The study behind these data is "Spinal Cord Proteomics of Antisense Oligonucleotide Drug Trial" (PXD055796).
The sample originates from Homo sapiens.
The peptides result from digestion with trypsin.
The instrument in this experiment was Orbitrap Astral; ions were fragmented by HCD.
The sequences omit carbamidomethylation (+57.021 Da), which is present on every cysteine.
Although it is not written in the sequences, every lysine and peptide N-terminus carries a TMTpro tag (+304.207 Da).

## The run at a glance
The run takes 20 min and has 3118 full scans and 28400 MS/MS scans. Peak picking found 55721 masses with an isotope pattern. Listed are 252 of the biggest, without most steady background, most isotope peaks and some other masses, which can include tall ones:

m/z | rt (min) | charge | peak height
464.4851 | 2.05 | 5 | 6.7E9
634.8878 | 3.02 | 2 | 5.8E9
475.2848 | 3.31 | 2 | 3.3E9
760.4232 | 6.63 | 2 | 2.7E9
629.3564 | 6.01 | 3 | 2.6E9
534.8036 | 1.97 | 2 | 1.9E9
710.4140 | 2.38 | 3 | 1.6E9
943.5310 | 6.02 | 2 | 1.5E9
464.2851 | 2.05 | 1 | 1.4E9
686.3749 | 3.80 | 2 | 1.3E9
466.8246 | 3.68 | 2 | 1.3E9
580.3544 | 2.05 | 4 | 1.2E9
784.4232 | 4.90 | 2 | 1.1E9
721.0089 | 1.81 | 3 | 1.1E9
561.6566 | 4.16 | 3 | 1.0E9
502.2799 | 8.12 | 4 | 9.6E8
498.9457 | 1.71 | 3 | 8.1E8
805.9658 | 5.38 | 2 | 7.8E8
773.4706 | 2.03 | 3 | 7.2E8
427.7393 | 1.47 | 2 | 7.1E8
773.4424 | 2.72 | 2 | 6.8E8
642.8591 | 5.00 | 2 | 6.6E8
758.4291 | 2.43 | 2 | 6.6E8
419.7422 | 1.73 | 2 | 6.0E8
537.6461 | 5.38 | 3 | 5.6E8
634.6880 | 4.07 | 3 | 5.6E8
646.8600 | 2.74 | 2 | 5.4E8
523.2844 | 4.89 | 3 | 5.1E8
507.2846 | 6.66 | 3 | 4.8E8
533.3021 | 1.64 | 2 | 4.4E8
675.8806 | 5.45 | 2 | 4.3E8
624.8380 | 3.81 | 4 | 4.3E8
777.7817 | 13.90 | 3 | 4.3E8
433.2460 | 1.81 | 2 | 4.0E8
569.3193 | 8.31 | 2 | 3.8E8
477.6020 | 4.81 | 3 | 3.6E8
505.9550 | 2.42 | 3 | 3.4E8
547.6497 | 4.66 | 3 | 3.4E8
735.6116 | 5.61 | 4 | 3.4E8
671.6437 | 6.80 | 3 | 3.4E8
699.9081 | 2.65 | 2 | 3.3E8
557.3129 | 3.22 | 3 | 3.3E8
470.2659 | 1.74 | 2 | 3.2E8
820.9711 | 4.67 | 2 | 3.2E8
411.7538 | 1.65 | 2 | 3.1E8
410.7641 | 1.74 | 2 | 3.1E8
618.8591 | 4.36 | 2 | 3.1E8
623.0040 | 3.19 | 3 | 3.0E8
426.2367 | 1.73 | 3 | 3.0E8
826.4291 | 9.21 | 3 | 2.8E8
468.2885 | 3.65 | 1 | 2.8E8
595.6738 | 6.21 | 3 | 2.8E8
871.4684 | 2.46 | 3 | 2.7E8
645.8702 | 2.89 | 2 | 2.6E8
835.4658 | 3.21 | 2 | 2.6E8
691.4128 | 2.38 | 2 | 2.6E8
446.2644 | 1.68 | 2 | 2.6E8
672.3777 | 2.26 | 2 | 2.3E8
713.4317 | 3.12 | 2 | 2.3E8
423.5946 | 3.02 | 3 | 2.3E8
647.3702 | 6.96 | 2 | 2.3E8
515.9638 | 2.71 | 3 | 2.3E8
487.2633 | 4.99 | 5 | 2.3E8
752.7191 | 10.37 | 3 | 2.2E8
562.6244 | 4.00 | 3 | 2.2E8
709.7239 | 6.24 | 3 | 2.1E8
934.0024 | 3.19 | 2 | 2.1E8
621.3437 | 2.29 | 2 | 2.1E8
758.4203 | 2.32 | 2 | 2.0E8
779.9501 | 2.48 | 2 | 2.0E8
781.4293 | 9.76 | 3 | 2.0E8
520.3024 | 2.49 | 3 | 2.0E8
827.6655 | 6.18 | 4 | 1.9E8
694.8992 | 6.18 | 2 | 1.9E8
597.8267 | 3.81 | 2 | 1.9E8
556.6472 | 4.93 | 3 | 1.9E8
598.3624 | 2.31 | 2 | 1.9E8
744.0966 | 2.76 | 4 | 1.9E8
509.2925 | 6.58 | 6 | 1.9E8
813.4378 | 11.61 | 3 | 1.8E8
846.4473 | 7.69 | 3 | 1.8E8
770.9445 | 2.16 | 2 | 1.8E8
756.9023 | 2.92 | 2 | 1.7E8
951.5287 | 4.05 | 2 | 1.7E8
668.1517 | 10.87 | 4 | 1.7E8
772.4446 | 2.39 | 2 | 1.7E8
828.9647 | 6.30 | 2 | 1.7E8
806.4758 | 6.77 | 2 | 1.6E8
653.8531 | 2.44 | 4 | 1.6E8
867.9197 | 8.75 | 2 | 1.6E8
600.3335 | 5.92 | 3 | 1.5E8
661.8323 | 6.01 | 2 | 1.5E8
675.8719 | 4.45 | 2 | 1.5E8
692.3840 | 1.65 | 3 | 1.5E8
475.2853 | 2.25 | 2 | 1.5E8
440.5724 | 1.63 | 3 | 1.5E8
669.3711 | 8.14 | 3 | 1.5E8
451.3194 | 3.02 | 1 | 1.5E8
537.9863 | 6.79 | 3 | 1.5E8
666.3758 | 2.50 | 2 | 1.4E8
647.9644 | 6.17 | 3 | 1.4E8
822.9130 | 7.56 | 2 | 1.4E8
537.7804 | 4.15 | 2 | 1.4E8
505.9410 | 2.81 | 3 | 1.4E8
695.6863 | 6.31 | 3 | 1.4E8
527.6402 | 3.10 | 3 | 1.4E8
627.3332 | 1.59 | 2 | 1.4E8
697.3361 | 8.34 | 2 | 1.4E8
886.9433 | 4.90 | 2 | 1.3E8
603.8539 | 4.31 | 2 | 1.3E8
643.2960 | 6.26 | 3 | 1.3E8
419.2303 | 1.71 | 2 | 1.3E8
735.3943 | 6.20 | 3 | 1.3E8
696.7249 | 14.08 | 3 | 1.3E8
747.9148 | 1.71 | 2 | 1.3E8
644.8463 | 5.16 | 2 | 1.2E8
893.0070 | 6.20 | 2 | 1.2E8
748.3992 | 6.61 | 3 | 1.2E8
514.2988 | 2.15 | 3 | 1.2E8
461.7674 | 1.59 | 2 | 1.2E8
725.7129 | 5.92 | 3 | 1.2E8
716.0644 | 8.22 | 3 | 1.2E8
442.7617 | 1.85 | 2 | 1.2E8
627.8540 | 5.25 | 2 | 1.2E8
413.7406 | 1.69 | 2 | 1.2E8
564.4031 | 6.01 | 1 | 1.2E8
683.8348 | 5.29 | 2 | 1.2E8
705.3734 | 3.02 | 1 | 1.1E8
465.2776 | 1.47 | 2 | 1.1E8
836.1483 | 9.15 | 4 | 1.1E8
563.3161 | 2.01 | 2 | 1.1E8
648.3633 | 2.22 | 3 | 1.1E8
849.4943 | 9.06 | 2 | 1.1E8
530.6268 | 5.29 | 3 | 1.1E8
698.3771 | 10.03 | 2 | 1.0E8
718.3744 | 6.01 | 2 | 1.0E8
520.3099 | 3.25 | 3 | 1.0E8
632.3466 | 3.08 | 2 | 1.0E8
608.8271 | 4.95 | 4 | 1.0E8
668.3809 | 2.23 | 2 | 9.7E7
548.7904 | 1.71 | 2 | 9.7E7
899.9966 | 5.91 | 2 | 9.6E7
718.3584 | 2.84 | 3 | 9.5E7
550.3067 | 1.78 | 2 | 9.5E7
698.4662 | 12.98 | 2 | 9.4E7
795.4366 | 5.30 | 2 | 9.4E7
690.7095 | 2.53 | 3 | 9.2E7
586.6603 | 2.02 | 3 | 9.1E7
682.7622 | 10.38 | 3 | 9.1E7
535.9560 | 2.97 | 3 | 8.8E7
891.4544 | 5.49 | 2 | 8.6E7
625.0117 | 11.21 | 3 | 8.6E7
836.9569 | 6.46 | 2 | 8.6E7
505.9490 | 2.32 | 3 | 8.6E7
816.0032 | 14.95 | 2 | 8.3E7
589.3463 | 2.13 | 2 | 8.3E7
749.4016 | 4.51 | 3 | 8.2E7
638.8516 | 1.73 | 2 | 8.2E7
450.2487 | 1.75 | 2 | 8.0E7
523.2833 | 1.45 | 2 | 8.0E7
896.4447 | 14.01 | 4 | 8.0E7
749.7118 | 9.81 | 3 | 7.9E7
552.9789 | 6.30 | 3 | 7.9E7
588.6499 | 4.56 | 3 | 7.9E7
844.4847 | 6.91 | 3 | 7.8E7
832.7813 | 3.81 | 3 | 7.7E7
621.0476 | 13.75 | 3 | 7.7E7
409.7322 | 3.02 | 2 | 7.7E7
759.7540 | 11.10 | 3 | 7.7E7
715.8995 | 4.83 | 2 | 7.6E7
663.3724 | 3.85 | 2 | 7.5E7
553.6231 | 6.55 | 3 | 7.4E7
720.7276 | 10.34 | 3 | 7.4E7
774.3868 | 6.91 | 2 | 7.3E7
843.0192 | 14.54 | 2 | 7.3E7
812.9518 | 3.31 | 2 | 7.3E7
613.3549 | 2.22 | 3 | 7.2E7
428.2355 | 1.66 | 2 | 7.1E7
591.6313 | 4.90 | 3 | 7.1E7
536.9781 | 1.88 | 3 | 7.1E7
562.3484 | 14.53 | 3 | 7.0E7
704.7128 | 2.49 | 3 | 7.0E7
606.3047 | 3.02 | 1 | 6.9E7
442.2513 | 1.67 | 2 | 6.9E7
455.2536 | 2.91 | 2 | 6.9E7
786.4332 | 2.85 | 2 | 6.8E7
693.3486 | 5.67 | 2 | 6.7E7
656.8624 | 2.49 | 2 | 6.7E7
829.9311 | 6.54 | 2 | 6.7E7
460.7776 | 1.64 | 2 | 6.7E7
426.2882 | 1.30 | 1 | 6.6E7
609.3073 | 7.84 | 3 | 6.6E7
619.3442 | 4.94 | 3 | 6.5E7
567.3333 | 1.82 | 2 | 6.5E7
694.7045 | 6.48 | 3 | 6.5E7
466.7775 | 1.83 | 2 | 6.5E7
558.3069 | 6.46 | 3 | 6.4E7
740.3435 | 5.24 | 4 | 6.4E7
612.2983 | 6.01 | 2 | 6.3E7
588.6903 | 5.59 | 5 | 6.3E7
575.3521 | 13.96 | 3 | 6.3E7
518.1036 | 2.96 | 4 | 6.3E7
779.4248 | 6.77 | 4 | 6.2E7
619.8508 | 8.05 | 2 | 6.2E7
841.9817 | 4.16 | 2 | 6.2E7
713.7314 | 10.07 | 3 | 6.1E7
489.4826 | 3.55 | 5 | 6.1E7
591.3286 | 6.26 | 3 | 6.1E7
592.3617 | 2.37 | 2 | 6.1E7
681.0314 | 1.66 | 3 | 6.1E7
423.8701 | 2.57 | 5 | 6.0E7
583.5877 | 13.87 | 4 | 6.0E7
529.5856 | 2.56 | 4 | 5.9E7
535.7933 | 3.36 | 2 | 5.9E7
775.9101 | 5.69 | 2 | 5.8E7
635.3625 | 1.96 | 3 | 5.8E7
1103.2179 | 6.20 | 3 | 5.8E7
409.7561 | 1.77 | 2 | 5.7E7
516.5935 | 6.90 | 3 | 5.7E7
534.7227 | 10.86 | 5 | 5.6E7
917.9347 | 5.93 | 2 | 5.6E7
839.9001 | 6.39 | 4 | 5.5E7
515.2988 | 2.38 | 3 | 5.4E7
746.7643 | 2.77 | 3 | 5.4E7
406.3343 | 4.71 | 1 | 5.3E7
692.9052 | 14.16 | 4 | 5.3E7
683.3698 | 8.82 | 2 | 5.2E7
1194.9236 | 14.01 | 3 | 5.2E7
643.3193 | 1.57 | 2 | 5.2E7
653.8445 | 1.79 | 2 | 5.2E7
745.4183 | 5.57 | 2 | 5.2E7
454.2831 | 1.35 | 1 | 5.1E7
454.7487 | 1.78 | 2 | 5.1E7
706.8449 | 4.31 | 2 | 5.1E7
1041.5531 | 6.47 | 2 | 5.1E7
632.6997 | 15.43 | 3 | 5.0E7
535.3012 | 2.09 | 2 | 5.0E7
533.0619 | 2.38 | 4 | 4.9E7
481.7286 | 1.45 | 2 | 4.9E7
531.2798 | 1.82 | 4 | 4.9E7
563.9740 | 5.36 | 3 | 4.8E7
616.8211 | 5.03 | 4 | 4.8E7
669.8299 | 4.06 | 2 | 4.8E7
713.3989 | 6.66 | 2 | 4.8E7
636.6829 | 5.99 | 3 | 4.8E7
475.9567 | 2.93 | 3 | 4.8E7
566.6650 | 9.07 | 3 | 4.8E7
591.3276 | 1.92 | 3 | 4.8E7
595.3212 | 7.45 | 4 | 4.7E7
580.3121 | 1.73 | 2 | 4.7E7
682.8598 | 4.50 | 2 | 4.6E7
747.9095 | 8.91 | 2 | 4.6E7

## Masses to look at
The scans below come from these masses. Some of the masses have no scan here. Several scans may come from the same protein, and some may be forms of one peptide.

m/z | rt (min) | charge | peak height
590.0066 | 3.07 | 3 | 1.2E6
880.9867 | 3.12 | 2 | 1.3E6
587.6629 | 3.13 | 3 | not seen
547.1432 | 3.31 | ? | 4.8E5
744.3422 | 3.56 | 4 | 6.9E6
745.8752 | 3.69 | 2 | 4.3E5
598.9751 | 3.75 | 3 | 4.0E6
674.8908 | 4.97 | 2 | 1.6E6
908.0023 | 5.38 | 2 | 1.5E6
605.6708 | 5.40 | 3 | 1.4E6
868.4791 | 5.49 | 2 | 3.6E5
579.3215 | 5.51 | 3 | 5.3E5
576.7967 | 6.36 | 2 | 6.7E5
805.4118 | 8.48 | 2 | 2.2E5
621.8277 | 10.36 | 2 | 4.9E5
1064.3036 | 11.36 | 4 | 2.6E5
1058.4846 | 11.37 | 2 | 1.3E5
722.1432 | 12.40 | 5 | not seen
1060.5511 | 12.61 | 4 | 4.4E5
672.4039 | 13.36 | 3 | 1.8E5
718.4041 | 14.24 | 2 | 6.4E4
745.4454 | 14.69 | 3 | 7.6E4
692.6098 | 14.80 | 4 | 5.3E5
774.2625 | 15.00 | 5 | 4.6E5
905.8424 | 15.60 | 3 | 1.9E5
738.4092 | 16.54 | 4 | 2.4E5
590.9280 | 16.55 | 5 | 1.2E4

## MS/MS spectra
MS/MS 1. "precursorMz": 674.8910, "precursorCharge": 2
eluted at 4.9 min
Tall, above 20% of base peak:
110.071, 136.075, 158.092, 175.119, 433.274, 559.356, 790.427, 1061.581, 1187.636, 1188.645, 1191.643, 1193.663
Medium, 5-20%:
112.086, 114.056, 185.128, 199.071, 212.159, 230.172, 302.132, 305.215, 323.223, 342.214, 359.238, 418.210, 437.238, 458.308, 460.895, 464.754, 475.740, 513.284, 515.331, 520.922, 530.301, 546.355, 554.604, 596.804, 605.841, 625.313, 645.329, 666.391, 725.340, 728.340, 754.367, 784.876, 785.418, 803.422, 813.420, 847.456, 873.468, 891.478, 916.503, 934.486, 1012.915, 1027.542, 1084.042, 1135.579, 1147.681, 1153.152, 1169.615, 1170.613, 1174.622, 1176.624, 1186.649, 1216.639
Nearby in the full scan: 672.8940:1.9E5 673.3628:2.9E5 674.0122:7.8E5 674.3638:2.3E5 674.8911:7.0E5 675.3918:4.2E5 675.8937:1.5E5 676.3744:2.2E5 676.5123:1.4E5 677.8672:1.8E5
Proposed peptide: QLEDTVALR
Probability: 0.99
Close rivals: none close
From: Serine/threonine-protein kinase MRCK beta (CDC42BPB, Q9Y5S2)
Fragment assignments: 175.119 = y1 +R, 359.238 = y3 +AL, 458.308 = y4 +V, 559.356 = y5 +T, 803.422 = y7 +ED, 916.503 = y8 +L, 433.274 = b1 +Q, 546.355 = b2 +L, 790.427 = b4 +ED, 891.478 = b5 +T, 1061.581 = b7 +VA, 158.092 = y1-NH3, 342.214 = y3-NH3, 785.418 = y7-H2O, 873.468 = b5-H2O, 112.086 = imm R-NH3, 305.215 = whole tag

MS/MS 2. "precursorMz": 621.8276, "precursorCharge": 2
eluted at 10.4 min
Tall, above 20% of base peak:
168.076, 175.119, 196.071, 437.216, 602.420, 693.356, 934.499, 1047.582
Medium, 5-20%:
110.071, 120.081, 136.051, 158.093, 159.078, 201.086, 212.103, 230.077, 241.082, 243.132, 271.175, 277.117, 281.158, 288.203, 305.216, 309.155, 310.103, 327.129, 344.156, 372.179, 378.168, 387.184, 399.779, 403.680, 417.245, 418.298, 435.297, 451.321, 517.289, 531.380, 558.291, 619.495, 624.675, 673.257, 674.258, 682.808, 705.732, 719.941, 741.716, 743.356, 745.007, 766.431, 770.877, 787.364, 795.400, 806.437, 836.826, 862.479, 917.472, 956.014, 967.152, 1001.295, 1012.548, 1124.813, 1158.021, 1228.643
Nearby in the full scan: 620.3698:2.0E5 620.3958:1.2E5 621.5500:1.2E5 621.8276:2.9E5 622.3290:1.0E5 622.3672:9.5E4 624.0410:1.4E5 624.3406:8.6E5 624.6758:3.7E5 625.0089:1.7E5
Proposed peptide: no peptide assigned

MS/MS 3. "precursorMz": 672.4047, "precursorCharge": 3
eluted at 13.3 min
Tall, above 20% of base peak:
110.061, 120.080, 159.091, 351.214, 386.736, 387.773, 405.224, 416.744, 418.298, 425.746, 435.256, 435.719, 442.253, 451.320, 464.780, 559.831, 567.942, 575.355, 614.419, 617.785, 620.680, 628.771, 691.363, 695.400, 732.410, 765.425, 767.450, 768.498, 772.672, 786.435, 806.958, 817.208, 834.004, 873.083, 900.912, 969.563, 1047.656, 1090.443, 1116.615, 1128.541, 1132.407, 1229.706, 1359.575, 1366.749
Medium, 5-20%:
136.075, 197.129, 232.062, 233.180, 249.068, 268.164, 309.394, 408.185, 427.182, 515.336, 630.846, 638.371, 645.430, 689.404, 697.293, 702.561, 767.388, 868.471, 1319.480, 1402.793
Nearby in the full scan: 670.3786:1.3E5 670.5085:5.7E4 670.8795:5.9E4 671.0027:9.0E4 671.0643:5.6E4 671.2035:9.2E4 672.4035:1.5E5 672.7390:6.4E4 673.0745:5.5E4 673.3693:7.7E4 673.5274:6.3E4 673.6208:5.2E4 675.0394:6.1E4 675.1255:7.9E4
Proposed peptide: LPVATIFTTHATLLGR
Probability: 0.90
Close rivals: none close
From: Glycogen [starch] synthase, muscle (GYS1, P13807)
Fragment assignments: 767.450 = y7, 1116.615 = y10 +FTT, 1229.706 = y11 +I, 418.298 = b1 +L, 614.419 = b3 +PV, 425.746 = y8-H2O²⁺, 768.498 = b5-H2O, 120.080 = imm F

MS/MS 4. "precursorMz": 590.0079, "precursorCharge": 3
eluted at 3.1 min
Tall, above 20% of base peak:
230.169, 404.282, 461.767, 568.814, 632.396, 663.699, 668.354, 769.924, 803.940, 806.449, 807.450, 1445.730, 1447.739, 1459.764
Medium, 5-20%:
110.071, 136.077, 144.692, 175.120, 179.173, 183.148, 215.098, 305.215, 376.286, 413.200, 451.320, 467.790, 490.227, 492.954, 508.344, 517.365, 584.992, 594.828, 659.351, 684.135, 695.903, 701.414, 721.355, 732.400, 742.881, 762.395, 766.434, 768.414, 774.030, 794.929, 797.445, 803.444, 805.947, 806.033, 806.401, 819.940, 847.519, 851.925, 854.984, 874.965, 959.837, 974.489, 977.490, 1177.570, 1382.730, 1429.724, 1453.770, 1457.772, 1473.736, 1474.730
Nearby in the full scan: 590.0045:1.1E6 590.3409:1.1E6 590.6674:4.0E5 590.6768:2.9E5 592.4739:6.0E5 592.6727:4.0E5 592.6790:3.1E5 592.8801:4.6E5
Proposed peptide: VIDVDRGEEK
Probability: 0.99
Close rivals: none close
From: Aquaporin-4 (AQP4, P55087)
Fragment assignments: 451.320 = y1 +K, 766.434 = y4 +GEE, 461.767 = y5²⁺ +R, 568.814 = y7²⁺ +VD, 404.282 = b1 +V, 517.365 = b2 +I, 632.396 = b3 +D, 594.828 = b8²⁺, 659.351 = b9²⁺ +E, 376.286 = a1, 305.215 = whole tag

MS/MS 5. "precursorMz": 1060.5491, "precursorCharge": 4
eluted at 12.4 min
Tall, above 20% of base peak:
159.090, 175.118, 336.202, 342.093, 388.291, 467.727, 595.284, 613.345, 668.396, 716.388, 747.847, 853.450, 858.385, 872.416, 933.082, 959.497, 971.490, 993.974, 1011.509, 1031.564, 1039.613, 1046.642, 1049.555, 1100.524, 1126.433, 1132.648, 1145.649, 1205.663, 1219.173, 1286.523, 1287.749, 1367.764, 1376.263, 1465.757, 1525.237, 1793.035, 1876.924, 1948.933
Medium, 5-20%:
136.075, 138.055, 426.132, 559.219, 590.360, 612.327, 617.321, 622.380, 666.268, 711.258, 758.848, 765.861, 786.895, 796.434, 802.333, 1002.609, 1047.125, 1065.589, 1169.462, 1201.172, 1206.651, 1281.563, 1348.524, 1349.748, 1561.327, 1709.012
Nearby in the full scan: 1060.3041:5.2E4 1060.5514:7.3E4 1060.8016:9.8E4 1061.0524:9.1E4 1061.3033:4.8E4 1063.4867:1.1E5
Proposed peptide: GSYMEVEDN[Deamidated]RSQVETDDLILKPGVVHVIDVDR picked at isotope +2
Probability: 0.55
Close rivals: GSYMEVEDNRSQVETDDLILKPGVVHVIDVDR picked at isotope +3 [0.25]; GSYMEVEDNRSQ[Deamidated]VETDDLILKPGVVHVIDVDR picked at isotope +2 [0.05]
Deamidation and a 13C precursor both add about 1 Da.
From: Aquaporin-4 (AQP4, P55087)
Fragment assignments (top candidate): 175.118 = y1 +R, 617.321 = y5, 716.388 = y6 +V, 853.450 = y7 +H, 1205.663 = y11, 1046.642 = y16²⁺, 1219.173 = y19²⁺ +ETD, 1376.263 = y22²⁺ +SQV, 612.327 = b3 +GSY, 872.416 = b5 +ME, 971.490 = b6 +V, 1100.524 = b7 +E, 1011.509 = b21³⁺, 1145.649 = y18-H2O²⁺, 1367.764 = y22-NH3²⁺, 336.202 = int. VVH, 136.075 = imm Y

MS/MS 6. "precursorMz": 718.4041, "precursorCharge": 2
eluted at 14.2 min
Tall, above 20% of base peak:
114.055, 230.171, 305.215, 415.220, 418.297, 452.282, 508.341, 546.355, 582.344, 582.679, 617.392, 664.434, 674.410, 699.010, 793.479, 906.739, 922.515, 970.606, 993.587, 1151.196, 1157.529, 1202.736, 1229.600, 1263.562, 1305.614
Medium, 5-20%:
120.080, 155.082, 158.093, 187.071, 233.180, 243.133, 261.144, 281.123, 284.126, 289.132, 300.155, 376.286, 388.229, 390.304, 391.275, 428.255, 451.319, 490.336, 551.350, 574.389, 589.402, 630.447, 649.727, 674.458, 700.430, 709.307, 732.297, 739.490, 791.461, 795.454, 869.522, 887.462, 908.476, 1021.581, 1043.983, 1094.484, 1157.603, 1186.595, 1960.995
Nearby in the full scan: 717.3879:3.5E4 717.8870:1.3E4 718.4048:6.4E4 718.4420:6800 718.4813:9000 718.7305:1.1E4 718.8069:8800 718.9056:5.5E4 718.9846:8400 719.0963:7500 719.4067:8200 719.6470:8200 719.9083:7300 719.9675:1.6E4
Proposed peptide: FVIEEVPGEL
Probability: 0.99
Close rivals: none close
From: Gelsolin (GSN, P06396)
Fragment assignments: 261.144 = y2 +EL, 415.220 = y4 +PG, 452.282 = b1 +F, 551.350 = b2 +V, 664.434 = b3 +I, 793.479 = b4 +E, 922.515 = b5 +E, 1021.581 = b6 +V, 243.133 = y2-H2O, 300.155 = y3-H2O, 993.587 = a6, 284.126 = int. PGE, 120.080 = imm F, 305.215 = whole tag

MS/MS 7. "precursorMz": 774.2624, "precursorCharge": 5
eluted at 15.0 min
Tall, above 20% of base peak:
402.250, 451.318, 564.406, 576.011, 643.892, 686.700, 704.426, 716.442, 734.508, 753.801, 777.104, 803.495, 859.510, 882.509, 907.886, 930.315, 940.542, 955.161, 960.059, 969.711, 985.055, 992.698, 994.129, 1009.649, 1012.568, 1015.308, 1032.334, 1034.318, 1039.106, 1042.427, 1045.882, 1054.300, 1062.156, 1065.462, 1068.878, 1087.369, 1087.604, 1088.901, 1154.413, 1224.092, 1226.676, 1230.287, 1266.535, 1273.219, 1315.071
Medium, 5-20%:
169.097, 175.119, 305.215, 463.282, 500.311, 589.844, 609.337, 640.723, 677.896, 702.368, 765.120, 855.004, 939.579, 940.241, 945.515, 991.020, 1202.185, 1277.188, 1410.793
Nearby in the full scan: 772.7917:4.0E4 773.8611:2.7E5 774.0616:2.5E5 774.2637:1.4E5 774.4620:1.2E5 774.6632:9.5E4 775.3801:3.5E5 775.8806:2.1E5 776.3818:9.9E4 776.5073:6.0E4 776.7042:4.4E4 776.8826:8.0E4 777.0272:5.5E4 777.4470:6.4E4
Proposed peptide: GTIQVITQGTSLKNAGNCLSPAVIVGLLK picked at isotope +2
Probability: 0.90
Close rivals: none close
From: D-3-phosphoglycerate dehydrogenase (PHGDH, O43175)
Fragment assignments: 451.318 = y1 +K, 564.406 = y2 +L, 734.508 = y4 +GL, 463.282 = b2 +GT, 704.426 = b4 +IQ, 803.495 = b5 +V, 1226.676 = b18²⁺, 1410.793 = b22²⁺, 305.215 = whole tag

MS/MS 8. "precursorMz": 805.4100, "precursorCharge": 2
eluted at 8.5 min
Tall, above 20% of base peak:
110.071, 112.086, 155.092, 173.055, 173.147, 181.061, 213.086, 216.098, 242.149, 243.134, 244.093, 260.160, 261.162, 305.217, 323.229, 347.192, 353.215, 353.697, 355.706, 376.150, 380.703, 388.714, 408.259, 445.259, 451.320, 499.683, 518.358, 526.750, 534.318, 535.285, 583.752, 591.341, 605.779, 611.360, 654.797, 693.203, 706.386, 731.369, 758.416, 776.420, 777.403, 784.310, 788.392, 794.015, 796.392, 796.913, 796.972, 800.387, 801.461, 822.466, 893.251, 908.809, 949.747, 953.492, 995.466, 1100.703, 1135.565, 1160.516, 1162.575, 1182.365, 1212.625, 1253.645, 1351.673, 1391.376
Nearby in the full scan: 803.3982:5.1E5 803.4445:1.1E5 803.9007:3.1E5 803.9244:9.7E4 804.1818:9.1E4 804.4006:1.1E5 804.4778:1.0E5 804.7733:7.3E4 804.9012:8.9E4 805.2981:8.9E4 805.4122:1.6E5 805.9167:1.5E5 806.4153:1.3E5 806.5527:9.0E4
Proposed peptide: GTAGNALMDGASQL
Probability: 0.80
Close rivals: other [0.20]
From: Fibrinogen beta chain (FGB, P02675), if the peptide is right
Fragment assignments: 260.160 = y2 +QL, 347.192 = y3 +S, 534.318 = b3 +GTA, 591.341 = b4 +G, 776.420 = b6 +NA, 1135.565 = b9 +LMD, 242.149 = y2-H2O, 243.134 = y2-NH3, 758.416 = b6-H2O

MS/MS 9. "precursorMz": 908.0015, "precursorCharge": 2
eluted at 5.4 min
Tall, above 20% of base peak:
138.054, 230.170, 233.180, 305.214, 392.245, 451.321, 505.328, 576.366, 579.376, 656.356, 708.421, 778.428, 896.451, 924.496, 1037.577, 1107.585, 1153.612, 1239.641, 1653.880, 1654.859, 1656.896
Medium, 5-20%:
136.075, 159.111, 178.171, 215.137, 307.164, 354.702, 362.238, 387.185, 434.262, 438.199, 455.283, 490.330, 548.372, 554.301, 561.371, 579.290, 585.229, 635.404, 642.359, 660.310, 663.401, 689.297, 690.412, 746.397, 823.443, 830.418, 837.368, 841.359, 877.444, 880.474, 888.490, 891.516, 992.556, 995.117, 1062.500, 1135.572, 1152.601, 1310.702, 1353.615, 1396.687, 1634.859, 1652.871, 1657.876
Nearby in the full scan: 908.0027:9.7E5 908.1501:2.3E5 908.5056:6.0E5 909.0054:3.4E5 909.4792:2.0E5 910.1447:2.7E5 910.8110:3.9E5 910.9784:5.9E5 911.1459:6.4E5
Proposed peptide: SLASDITDEQK
Probability: 0.99
Close rivals: none close
From: Ribosyldihydronicotinamide dehydrogenase [quinone] (NQO2, P16083)
Fragment assignments: 451.321 = y1 +K, 579.376 = y2 +Q, 708.421 = y3 +E, 823.443 = y4 +D, 924.496 = y5 +T, 1037.577 = y6 +I, 1152.601 = y7 +D, 1239.641 = y8 +S, 392.245 = b1 +S, 505.328 = b2 +L, 576.366 = b3 +A, 663.401 = b4 +S, 778.428 = b5 +D, 891.516 = b6 +I, 992.556 = b7 +T, 1107.585 = b8 +D, 561.371 = y2-H2O, 690.412 = y3-H2O, 1135.572 = y7-NH3, 548.372 = a3, 635.404 = a4, 215.137 = int. IT, 387.185 = int. LASD, 305.214 = whole tag, 1153.612 = y7 13C

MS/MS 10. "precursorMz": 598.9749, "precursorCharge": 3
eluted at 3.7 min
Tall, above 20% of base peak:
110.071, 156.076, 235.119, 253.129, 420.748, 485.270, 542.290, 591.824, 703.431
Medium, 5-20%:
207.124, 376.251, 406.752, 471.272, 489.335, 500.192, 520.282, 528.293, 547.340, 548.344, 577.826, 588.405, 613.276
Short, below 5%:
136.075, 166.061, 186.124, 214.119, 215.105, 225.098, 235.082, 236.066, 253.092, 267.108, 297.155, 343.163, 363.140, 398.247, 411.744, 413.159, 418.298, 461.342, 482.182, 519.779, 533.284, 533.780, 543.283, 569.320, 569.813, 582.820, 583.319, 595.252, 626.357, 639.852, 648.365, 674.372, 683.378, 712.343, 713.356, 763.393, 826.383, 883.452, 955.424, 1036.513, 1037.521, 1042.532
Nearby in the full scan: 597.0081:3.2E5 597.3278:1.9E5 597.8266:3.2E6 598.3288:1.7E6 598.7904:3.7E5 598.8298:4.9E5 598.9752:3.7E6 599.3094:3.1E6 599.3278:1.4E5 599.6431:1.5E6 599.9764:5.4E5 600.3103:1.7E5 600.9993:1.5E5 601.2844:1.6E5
Proposed peptide: ALVDHENVISCPH
Probability: 0.99
Close rivals: none close
From: D-3-phosphoglycerate dehydrogenase (PHGDH, O43175)
Fragment assignments: 156.076 = y1 +H, 253.129 = y2 +P, 413.159 = y3 +C, 500.192 = y4 +S, 613.276 = y5 +I, 712.343 = y6 +V, 826.383 = y7 +N, 955.424 = y8 +E, 376.251 = b1 +A, 489.335 = b2 +L, 588.405 = b3 +V, 703.431 = b4 +D, 420.748 = b5²⁺ +H, 485.270 = b6²⁺ +E, 542.290 = b7²⁺ +N, 591.824 = b8²⁺ +V, 648.365 = b9²⁺ +I, 235.119 = y2-H2O, 482.182 = y4-H2O, 595.252 = y10-H2O²⁺, 411.744 = b5-H2O²⁺, 533.284 = b7-H2O²⁺, 533.780 = b7-NH3²⁺, 582.820 = b8-H2O²⁺, 639.852 = b9-NH3²⁺, 461.342 = a2, 186.124 = int. NV-CO, 214.119 = int. NV, 225.098 = int. DH-CO, 253.092 = int. DH, 267.108 = int. HE, 343.163 = int. ENV, 110.071 = imm H

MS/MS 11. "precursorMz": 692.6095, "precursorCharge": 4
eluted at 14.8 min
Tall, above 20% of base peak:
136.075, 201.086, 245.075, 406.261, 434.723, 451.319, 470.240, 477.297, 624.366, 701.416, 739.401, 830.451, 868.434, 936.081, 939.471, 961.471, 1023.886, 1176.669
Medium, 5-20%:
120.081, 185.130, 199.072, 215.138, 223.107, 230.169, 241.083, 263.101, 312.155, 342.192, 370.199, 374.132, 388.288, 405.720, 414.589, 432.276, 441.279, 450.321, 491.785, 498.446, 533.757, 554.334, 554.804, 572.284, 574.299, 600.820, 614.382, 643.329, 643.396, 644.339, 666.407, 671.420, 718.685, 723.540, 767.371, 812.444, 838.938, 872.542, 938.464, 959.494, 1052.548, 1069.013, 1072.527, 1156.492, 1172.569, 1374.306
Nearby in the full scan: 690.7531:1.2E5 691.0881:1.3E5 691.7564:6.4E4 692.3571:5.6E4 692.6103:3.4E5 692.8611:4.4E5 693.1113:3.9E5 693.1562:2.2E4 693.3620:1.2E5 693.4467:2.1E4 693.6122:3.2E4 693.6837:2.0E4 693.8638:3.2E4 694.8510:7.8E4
Proposed peptide: TAFDEAIAELDTLNEESYK
Probability: 0.99
Close rivals: none close
From: 14-3-3 protein beta/alpha (YWHAB, P31946)
Fragment assignments: 451.319 = y1 +K, 614.382 = y2 +Y, 701.416 = y3 +S, 830.451 = y4 +E, 959.494 = y5 +E, 644.339 = y8²⁺ +TLN, 1072.527 = y16²⁺, 406.261 = b1 +T, 477.297 = b2 +A, 624.366 = b3 +F, 868.434 = b5 +DE, 939.471 = b6 +A, 1052.548 = b7 +I, 812.444 = y4-H2O, 1172.569 = y18-H2O²⁺, 185.130 = int. AI, 201.086 = int. EA, 215.138 = int. TL, 245.075 = int. DE, 263.101 = int. FD, 120.081 = imm F, 136.075 = imm Y

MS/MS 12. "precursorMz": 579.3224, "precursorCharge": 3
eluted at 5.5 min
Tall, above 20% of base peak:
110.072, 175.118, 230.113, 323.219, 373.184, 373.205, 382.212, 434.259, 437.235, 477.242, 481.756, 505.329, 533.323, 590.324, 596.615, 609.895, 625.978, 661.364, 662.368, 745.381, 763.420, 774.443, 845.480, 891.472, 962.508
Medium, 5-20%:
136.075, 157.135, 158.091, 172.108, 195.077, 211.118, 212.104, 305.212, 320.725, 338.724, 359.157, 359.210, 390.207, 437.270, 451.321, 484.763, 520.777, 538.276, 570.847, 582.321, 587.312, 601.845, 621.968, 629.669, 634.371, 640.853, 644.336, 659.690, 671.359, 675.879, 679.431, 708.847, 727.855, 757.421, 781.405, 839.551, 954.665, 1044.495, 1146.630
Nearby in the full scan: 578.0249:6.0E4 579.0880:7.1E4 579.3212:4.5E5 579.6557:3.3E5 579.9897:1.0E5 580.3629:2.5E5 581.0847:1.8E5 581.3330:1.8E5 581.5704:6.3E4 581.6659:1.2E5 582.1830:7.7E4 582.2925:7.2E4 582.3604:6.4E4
Proposed peptide: EVETQALALSTNR
Probability: 0.99
Close rivals: none close
From: Nucleolar protein 9 (NOP9, Q86U38)
Fragment assignments: 175.118 = y1 +R, 390.207 = y3 +TN, 477.242 = y4 +S, 590.324 = y5 +L, 661.364 = y6 +A, 774.443 = y7 +L, 845.480 = y8 +A, 434.259 = b1 +E, 533.323 = b2 +V, 662.368 = b3 +E, 763.420 = b4 +T, 891.472 = b5 +Q, 962.508 = b6 +A, 1146.630 = b8 +LA, 158.091 = y1-NH3, 373.184 = y3-NH3, 644.336 = y6-NH3, 757.421 = y7-NH3, 505.329 = a2, 634.371 = a3, 212.104 = int. TQ-H2O, 230.113 = int. TQ, 359.157 = int. ETQ, 373.205 = int. ALST, 305.212 = whole tag

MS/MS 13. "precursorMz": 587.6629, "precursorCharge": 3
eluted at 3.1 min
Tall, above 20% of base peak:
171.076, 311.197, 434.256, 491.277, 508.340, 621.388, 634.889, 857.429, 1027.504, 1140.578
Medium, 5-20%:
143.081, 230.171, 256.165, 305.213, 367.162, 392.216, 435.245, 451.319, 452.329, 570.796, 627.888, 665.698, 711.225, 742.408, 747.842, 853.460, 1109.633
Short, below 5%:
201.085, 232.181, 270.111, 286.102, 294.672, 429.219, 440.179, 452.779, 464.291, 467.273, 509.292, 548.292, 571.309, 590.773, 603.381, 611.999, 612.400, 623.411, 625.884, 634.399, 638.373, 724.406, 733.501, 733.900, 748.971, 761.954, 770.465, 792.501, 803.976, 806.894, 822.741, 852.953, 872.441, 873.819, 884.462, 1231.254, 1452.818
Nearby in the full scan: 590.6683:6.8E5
Proposed peptide: EGPPGDP[Oxidation]GLP[Oxidation]GK
Probability: 0.75
Close rivals: other [0.25]
From: Collagen alpha-1(XXI) chain (COL21A1, Q96P44) (or a close relative), if the peptide is right
Fragment assignments: 451.319 = y1 +K, 508.340 = y2 +G, 621.388 = y3 +P[Oxidation], 311.197 = y3²⁺, 452.779 = y6²⁺ +P[Oxidation]GL, 434.256 = b1 +E, 491.277 = b2 +G, 742.408 = b5 +PPG, 857.429 = b6 +D, 1027.504 = b8 +P[Oxidation]G, 1140.578 = b9 +L, 603.381 = y3-H2O, 143.081 = int. P[Oxidation]G-CO, 171.076 = int. P[Oxidation]G, 286.102 = int. GDP[Oxidation], 367.162 = int. PPGD, 440.179 = int. PGDP[Oxidation]G, 305.213 = whole tag

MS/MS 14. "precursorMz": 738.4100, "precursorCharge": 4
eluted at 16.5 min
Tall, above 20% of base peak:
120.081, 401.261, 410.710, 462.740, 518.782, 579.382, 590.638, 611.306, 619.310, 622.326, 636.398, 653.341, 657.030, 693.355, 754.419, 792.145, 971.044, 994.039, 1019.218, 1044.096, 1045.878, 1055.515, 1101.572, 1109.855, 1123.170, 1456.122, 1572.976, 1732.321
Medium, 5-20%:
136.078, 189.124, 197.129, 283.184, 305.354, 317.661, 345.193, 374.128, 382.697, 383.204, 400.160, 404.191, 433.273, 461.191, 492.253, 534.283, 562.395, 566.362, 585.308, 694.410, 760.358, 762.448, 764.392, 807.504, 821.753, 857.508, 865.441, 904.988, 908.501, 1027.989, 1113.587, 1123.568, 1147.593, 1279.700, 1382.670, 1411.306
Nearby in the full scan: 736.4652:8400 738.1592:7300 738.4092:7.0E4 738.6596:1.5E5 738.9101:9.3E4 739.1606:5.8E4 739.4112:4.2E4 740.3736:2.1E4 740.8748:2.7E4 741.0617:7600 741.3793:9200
Proposed peptide: GEMAATPAGFAQLTHLLMGLAGGK
Probability: 0.90
Close rivals: none close
From: Protein deacetylase HDAC6 (HDAC6, Q9UBN7)
Fragment assignments: 283.184 = y3²⁺ +GGK, 636.398 = y4 +A, 857.508 = y14²⁺, 693.355 = b4, 764.392 = b5 +A, 865.441 = b6 +T, 1101.572 = b19²⁺, 120.081 = imm F

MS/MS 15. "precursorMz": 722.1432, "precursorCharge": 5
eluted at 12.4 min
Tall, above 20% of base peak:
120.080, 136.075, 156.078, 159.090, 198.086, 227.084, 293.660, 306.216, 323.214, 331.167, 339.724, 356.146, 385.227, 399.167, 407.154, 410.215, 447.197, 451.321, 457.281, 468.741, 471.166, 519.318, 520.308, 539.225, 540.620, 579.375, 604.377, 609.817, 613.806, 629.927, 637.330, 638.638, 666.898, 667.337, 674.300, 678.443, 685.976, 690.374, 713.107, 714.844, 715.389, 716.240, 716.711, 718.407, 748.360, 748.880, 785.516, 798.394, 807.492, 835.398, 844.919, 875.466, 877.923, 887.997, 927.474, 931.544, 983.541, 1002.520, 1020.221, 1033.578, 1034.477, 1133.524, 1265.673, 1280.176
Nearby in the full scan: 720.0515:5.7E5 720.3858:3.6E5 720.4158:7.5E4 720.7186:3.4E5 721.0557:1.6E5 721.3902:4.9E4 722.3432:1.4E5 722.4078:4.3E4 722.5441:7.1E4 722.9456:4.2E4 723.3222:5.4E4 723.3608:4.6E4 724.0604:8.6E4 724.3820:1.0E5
Proposed peptide: SQM[Oxidation]YSTDYDQILPDCYSWPEEVQK
Probability: 0.90
Close rivals: none close
From: NADP-dependent malic enzyme (ME1, P48163)
Fragment assignments: 451.321 = y1 +K, 579.375 = y2 +Q, 678.443 = y3 +V, 339.724 = y3²⁺, 807.492 = y4 +E, 1033.578 = y6 +PE, 520.308 = b2 +SQ, 667.337 = b3 +M[Oxidation], 1133.524 = b7, 136.075 = imm Y, 159.090 = imm W

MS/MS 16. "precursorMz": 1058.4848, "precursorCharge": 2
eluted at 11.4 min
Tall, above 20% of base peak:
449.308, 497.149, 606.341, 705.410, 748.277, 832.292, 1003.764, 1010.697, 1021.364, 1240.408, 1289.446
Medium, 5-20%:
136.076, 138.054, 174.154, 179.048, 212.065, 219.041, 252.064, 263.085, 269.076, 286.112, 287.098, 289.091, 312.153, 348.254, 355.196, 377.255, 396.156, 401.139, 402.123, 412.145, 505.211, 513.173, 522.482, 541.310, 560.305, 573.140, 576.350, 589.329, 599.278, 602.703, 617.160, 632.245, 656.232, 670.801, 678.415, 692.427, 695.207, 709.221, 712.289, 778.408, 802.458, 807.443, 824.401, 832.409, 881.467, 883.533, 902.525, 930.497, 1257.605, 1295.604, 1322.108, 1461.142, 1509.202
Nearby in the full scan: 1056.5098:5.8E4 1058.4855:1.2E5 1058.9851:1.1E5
Proposed peptide: ATEVPVSWESFNNGDC
Probability: 0.45
Close rivals: other [0.55]
From: Gelsolin (GSN, P06396), if the peptide is right
Fragment assignments: 179.048 = y1 +C, 606.341 = b3 +ATE, 705.410 = b4 +V, 802.458 = b5 +P, 709.221 = y6-NH3, 883.533 = b6-H2O, 348.254 = a1, 449.308 = a2, 286.112 = int. NNG, 287.098 = int. NGD, 401.139 = int. NNGD, 599.278 = int. PVSWE

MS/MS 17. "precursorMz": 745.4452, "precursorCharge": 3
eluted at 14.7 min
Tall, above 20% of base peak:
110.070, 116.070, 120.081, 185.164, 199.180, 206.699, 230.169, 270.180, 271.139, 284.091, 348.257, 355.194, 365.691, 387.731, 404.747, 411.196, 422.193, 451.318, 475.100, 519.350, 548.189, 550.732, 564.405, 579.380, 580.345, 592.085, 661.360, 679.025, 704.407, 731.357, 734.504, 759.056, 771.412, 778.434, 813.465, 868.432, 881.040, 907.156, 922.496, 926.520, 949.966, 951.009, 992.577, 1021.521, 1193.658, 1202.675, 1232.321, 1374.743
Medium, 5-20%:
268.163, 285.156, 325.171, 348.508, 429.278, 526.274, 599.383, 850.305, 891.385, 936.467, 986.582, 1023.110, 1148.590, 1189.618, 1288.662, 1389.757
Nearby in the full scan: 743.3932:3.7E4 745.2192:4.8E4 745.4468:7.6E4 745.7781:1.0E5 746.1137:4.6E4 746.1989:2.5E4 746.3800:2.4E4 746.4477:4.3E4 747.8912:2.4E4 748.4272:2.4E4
Proposed peptide: NAGNCLSPAVIVGLLK
Probability: 0.90
Close rivals: none close
From: D-3-phosphoglycerate dehydrogenase (PHGDH, O43175)
Fragment assignments: 451.318 = y1 +K, 564.405 = y2 +L, 734.504 = y4 +GL, 661.360 = b4, 1021.521 = b7 +CLS, 1189.618 = b9 +PA, 1288.662 = b10 +V

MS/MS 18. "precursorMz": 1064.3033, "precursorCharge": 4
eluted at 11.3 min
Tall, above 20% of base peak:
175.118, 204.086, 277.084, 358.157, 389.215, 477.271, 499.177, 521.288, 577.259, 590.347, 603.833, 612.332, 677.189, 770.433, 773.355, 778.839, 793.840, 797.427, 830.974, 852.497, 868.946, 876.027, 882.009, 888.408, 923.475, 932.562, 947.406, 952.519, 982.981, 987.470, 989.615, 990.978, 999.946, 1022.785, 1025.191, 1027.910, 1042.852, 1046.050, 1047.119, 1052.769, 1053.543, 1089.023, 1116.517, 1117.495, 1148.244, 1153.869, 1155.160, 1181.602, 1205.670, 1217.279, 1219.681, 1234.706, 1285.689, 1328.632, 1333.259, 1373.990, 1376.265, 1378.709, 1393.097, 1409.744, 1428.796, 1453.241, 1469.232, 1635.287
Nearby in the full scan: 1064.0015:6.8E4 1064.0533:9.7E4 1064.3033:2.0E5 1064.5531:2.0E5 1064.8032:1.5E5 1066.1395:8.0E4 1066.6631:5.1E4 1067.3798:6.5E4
Proposed peptide: GSYM[Oxidation]EVEDN[Deamidated]RSQVETDDLILKPGVVHVIDVDR picked at isotope +1
Probability: 0.75
Close rivals: GSYM[Oxidation]EVEDNRSQ[Deamidated]VETDDLILKPGVVHVIDVDR picked at isotope +1 [0.10]; GSYM[Oxidation]EVEDNRSQVETDDLILKPGVVHVIDVDR picked at isotope +2 [0.05]
Deamidation and a 13C precursor both add about 1 Da.
From: Aquaporin-4 (AQP4, P55087)
Fragment assignments (top candidate): 175.118 = y1 +R, 389.215 = y3 +VD, 952.519 = y8, 1205.670 = y11 +PGV, 876.027 = y13²⁺ +LK, 932.562 = y14²⁺ +I, 1376.265 = y22²⁺, 612.332 = b3 +GSY, 888.408 = b5 +M[Oxidation]E, 987.470 = b6 +V, 1116.517 = b7 +E, 923.475 = b6-CH4SO, 358.157 = int. EVE

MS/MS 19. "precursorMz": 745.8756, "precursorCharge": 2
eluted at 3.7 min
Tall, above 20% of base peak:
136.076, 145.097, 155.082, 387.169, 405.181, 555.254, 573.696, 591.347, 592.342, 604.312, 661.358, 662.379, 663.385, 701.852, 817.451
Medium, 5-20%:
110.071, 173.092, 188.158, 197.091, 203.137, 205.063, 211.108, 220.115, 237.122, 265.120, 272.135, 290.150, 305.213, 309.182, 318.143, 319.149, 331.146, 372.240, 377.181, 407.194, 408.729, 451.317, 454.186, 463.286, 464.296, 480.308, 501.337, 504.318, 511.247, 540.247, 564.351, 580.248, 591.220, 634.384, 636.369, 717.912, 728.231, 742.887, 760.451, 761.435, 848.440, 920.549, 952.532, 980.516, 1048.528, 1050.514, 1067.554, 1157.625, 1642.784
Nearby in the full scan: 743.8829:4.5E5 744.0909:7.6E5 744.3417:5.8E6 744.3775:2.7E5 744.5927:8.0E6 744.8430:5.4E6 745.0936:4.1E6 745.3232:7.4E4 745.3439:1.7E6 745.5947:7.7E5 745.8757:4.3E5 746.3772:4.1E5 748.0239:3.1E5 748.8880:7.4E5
Proposed peptide: TGQAPGYSYTAA
Probability: 0.45
Close rivals: other [0.55]
From: Cytochrome c (CYCS, P99999), if the peptide is right
Fragment assignments: 463.286 = b2 +TG, 591.347 = b3 +Q, 662.379 = b4 +A, 407.194 = y4-H2O, 1048.528 = b8-H2O, 634.384 = a4, 136.076 = imm Y, 305.213 = whole tag

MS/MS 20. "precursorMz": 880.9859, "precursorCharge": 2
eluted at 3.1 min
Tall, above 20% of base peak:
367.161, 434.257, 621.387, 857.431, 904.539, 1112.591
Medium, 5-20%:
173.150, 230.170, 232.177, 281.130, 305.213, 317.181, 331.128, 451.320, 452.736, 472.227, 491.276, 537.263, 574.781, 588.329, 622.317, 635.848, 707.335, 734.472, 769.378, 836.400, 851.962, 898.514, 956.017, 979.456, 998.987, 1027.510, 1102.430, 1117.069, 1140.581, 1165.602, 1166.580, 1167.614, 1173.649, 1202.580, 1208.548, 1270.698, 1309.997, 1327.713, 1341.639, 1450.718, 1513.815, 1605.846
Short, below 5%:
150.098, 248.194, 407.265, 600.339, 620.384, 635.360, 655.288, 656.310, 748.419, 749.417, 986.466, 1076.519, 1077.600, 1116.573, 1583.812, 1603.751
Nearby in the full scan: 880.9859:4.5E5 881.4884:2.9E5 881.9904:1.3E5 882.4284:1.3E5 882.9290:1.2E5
Proposed peptide: EGPPGDP[Oxidation]GLP[Oxidation]GK
Probability: 0.75
Close rivals: other [0.25]
From: Collagen alpha-1(XXI) chain (COL21A1, Q96P44) (or a close relative), if the peptide is right
Fragment assignments: 451.320 = y1 +K, 621.387 = y3 +P[Oxidation]G, 734.472 = y4 +L, 904.539 = y6 +P[Oxidation]G, 1173.649 = y9 +PGD, 1270.698 = y10 +P, 635.848 = y10²⁺, 1327.713 = y11 +G, 434.257 = b1 +E, 491.276 = b2 +G, 588.329 = b3 +P, 857.431 = b6 +PGD, 1027.510 = b8 +P[Oxidation]G, 1140.581 = b9 +L, 1112.591 = a9, 367.161 = int. PPGD, 305.213 = whole tag

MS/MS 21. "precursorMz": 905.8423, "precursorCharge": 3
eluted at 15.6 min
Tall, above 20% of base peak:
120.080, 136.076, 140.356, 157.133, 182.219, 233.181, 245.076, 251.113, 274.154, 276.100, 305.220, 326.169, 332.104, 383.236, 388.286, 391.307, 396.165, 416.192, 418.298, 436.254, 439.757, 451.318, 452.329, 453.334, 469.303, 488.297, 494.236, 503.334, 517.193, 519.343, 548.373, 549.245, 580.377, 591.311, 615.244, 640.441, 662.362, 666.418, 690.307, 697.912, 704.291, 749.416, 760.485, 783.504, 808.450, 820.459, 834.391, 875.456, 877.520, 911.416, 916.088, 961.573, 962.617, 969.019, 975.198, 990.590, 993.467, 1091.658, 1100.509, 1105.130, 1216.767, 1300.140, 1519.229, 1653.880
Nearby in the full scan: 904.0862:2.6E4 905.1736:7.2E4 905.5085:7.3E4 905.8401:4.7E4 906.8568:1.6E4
Proposed peptide: not identified

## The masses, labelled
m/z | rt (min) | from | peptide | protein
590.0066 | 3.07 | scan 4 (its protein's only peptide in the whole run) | VIDVDRGEEK | AQP4 (rests on one peptide)
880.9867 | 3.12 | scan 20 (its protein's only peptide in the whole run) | EGPPGDP[Oxidation]GLP[Oxidation]GK (uncertain) | COL21A1 (or a close relative), if the peptide is right (rests on one peptide)
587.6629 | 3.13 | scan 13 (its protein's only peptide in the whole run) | EGPPGDP[Oxidation]GLP[Oxidation]GK (uncertain) | COL21A1 (or a close relative), if the peptide is right (rests on one peptide)
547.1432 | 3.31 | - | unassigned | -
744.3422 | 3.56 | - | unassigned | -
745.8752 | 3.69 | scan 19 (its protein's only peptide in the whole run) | TGQAPGYSYTAA (only a guess) | CYCS, if the peptide is right (rests on one peptide)
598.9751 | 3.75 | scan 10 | ALVDHENVISCPH | PHGDH
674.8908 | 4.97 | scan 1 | QLEDTVALR | CDC42BPB
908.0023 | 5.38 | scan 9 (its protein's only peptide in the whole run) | SLASDITDEQK | NQO2 (rests on one peptide)
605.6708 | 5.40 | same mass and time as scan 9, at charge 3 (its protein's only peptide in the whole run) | SLASDITDEQK | NQO2 (rests on one peptide)
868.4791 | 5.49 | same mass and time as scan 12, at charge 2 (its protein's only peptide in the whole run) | EVETQALALSTNR | NOP9 (rests on one peptide)
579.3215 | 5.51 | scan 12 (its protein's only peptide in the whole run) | EVETQALALSTNR | NOP9 (rests on one peptide)
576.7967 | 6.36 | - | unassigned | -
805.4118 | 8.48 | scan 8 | GTAGNALMDGASQL (uncertain) | FGB, if the peptide is right
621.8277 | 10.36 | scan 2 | unassigned | -
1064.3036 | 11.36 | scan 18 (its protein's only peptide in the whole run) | GSYM[Oxidation]EVEDN[Deamidated]RSQVETDDLILKPGVVHVIDVDR picked at isotope +1 (uncertain) | AQP4 (rests on one peptide)
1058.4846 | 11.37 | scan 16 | ATEVPVSWESFNNGDC (only a guess) | GSN, if the peptide is right
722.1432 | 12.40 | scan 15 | SQM[Oxidation]YSTDYDQILPDCYSWPEEVQK | ME1
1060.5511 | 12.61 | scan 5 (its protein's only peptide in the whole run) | GSYMEVEDN[Deamidated]RSQVETDDLILKPGVVHVIDVDR picked at isotope +2 (uncertain) | AQP4 (rests on one peptide)
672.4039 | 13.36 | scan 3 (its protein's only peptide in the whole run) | LPVATIFTTHATLLGR | GYS1 (rests on one peptide)
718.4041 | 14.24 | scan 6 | FVIEEVPGEL | GSN
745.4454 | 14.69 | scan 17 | NAGNCLSPAVIVGLLK | PHGDH
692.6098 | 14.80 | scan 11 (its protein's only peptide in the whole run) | TAFDEAIAELDTLNEESYK | YWHAB (rests on one peptide)
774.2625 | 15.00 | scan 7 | GTIQVITQGTSLKNAGNCLSPAVIVGLLK picked at isotope +2 | PHGDH
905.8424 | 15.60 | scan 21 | unassigned | -
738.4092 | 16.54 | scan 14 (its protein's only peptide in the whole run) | GEMAATPAGFAQLTHLLMGLAGGK | HDAC6 (rests on one peptide)
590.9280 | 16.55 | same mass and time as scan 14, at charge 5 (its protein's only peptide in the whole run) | GEMAATPAGFAQLTHLLMGLAGGK | HDAC6 (rests on one peptide)

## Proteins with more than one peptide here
- Scans 4, 5 and 18: 2 peptides of Aquaporin-4 (AQP4, P55087). These scans cover residues 275-310 of its 323 residues.
- Scans 7, 10 and 17: 3 peptides of D-3-phosphoglycerate dehydrogenase (PHGDH, O43175). These scans cover residues 271-283 and 352-380 of its 533 residues.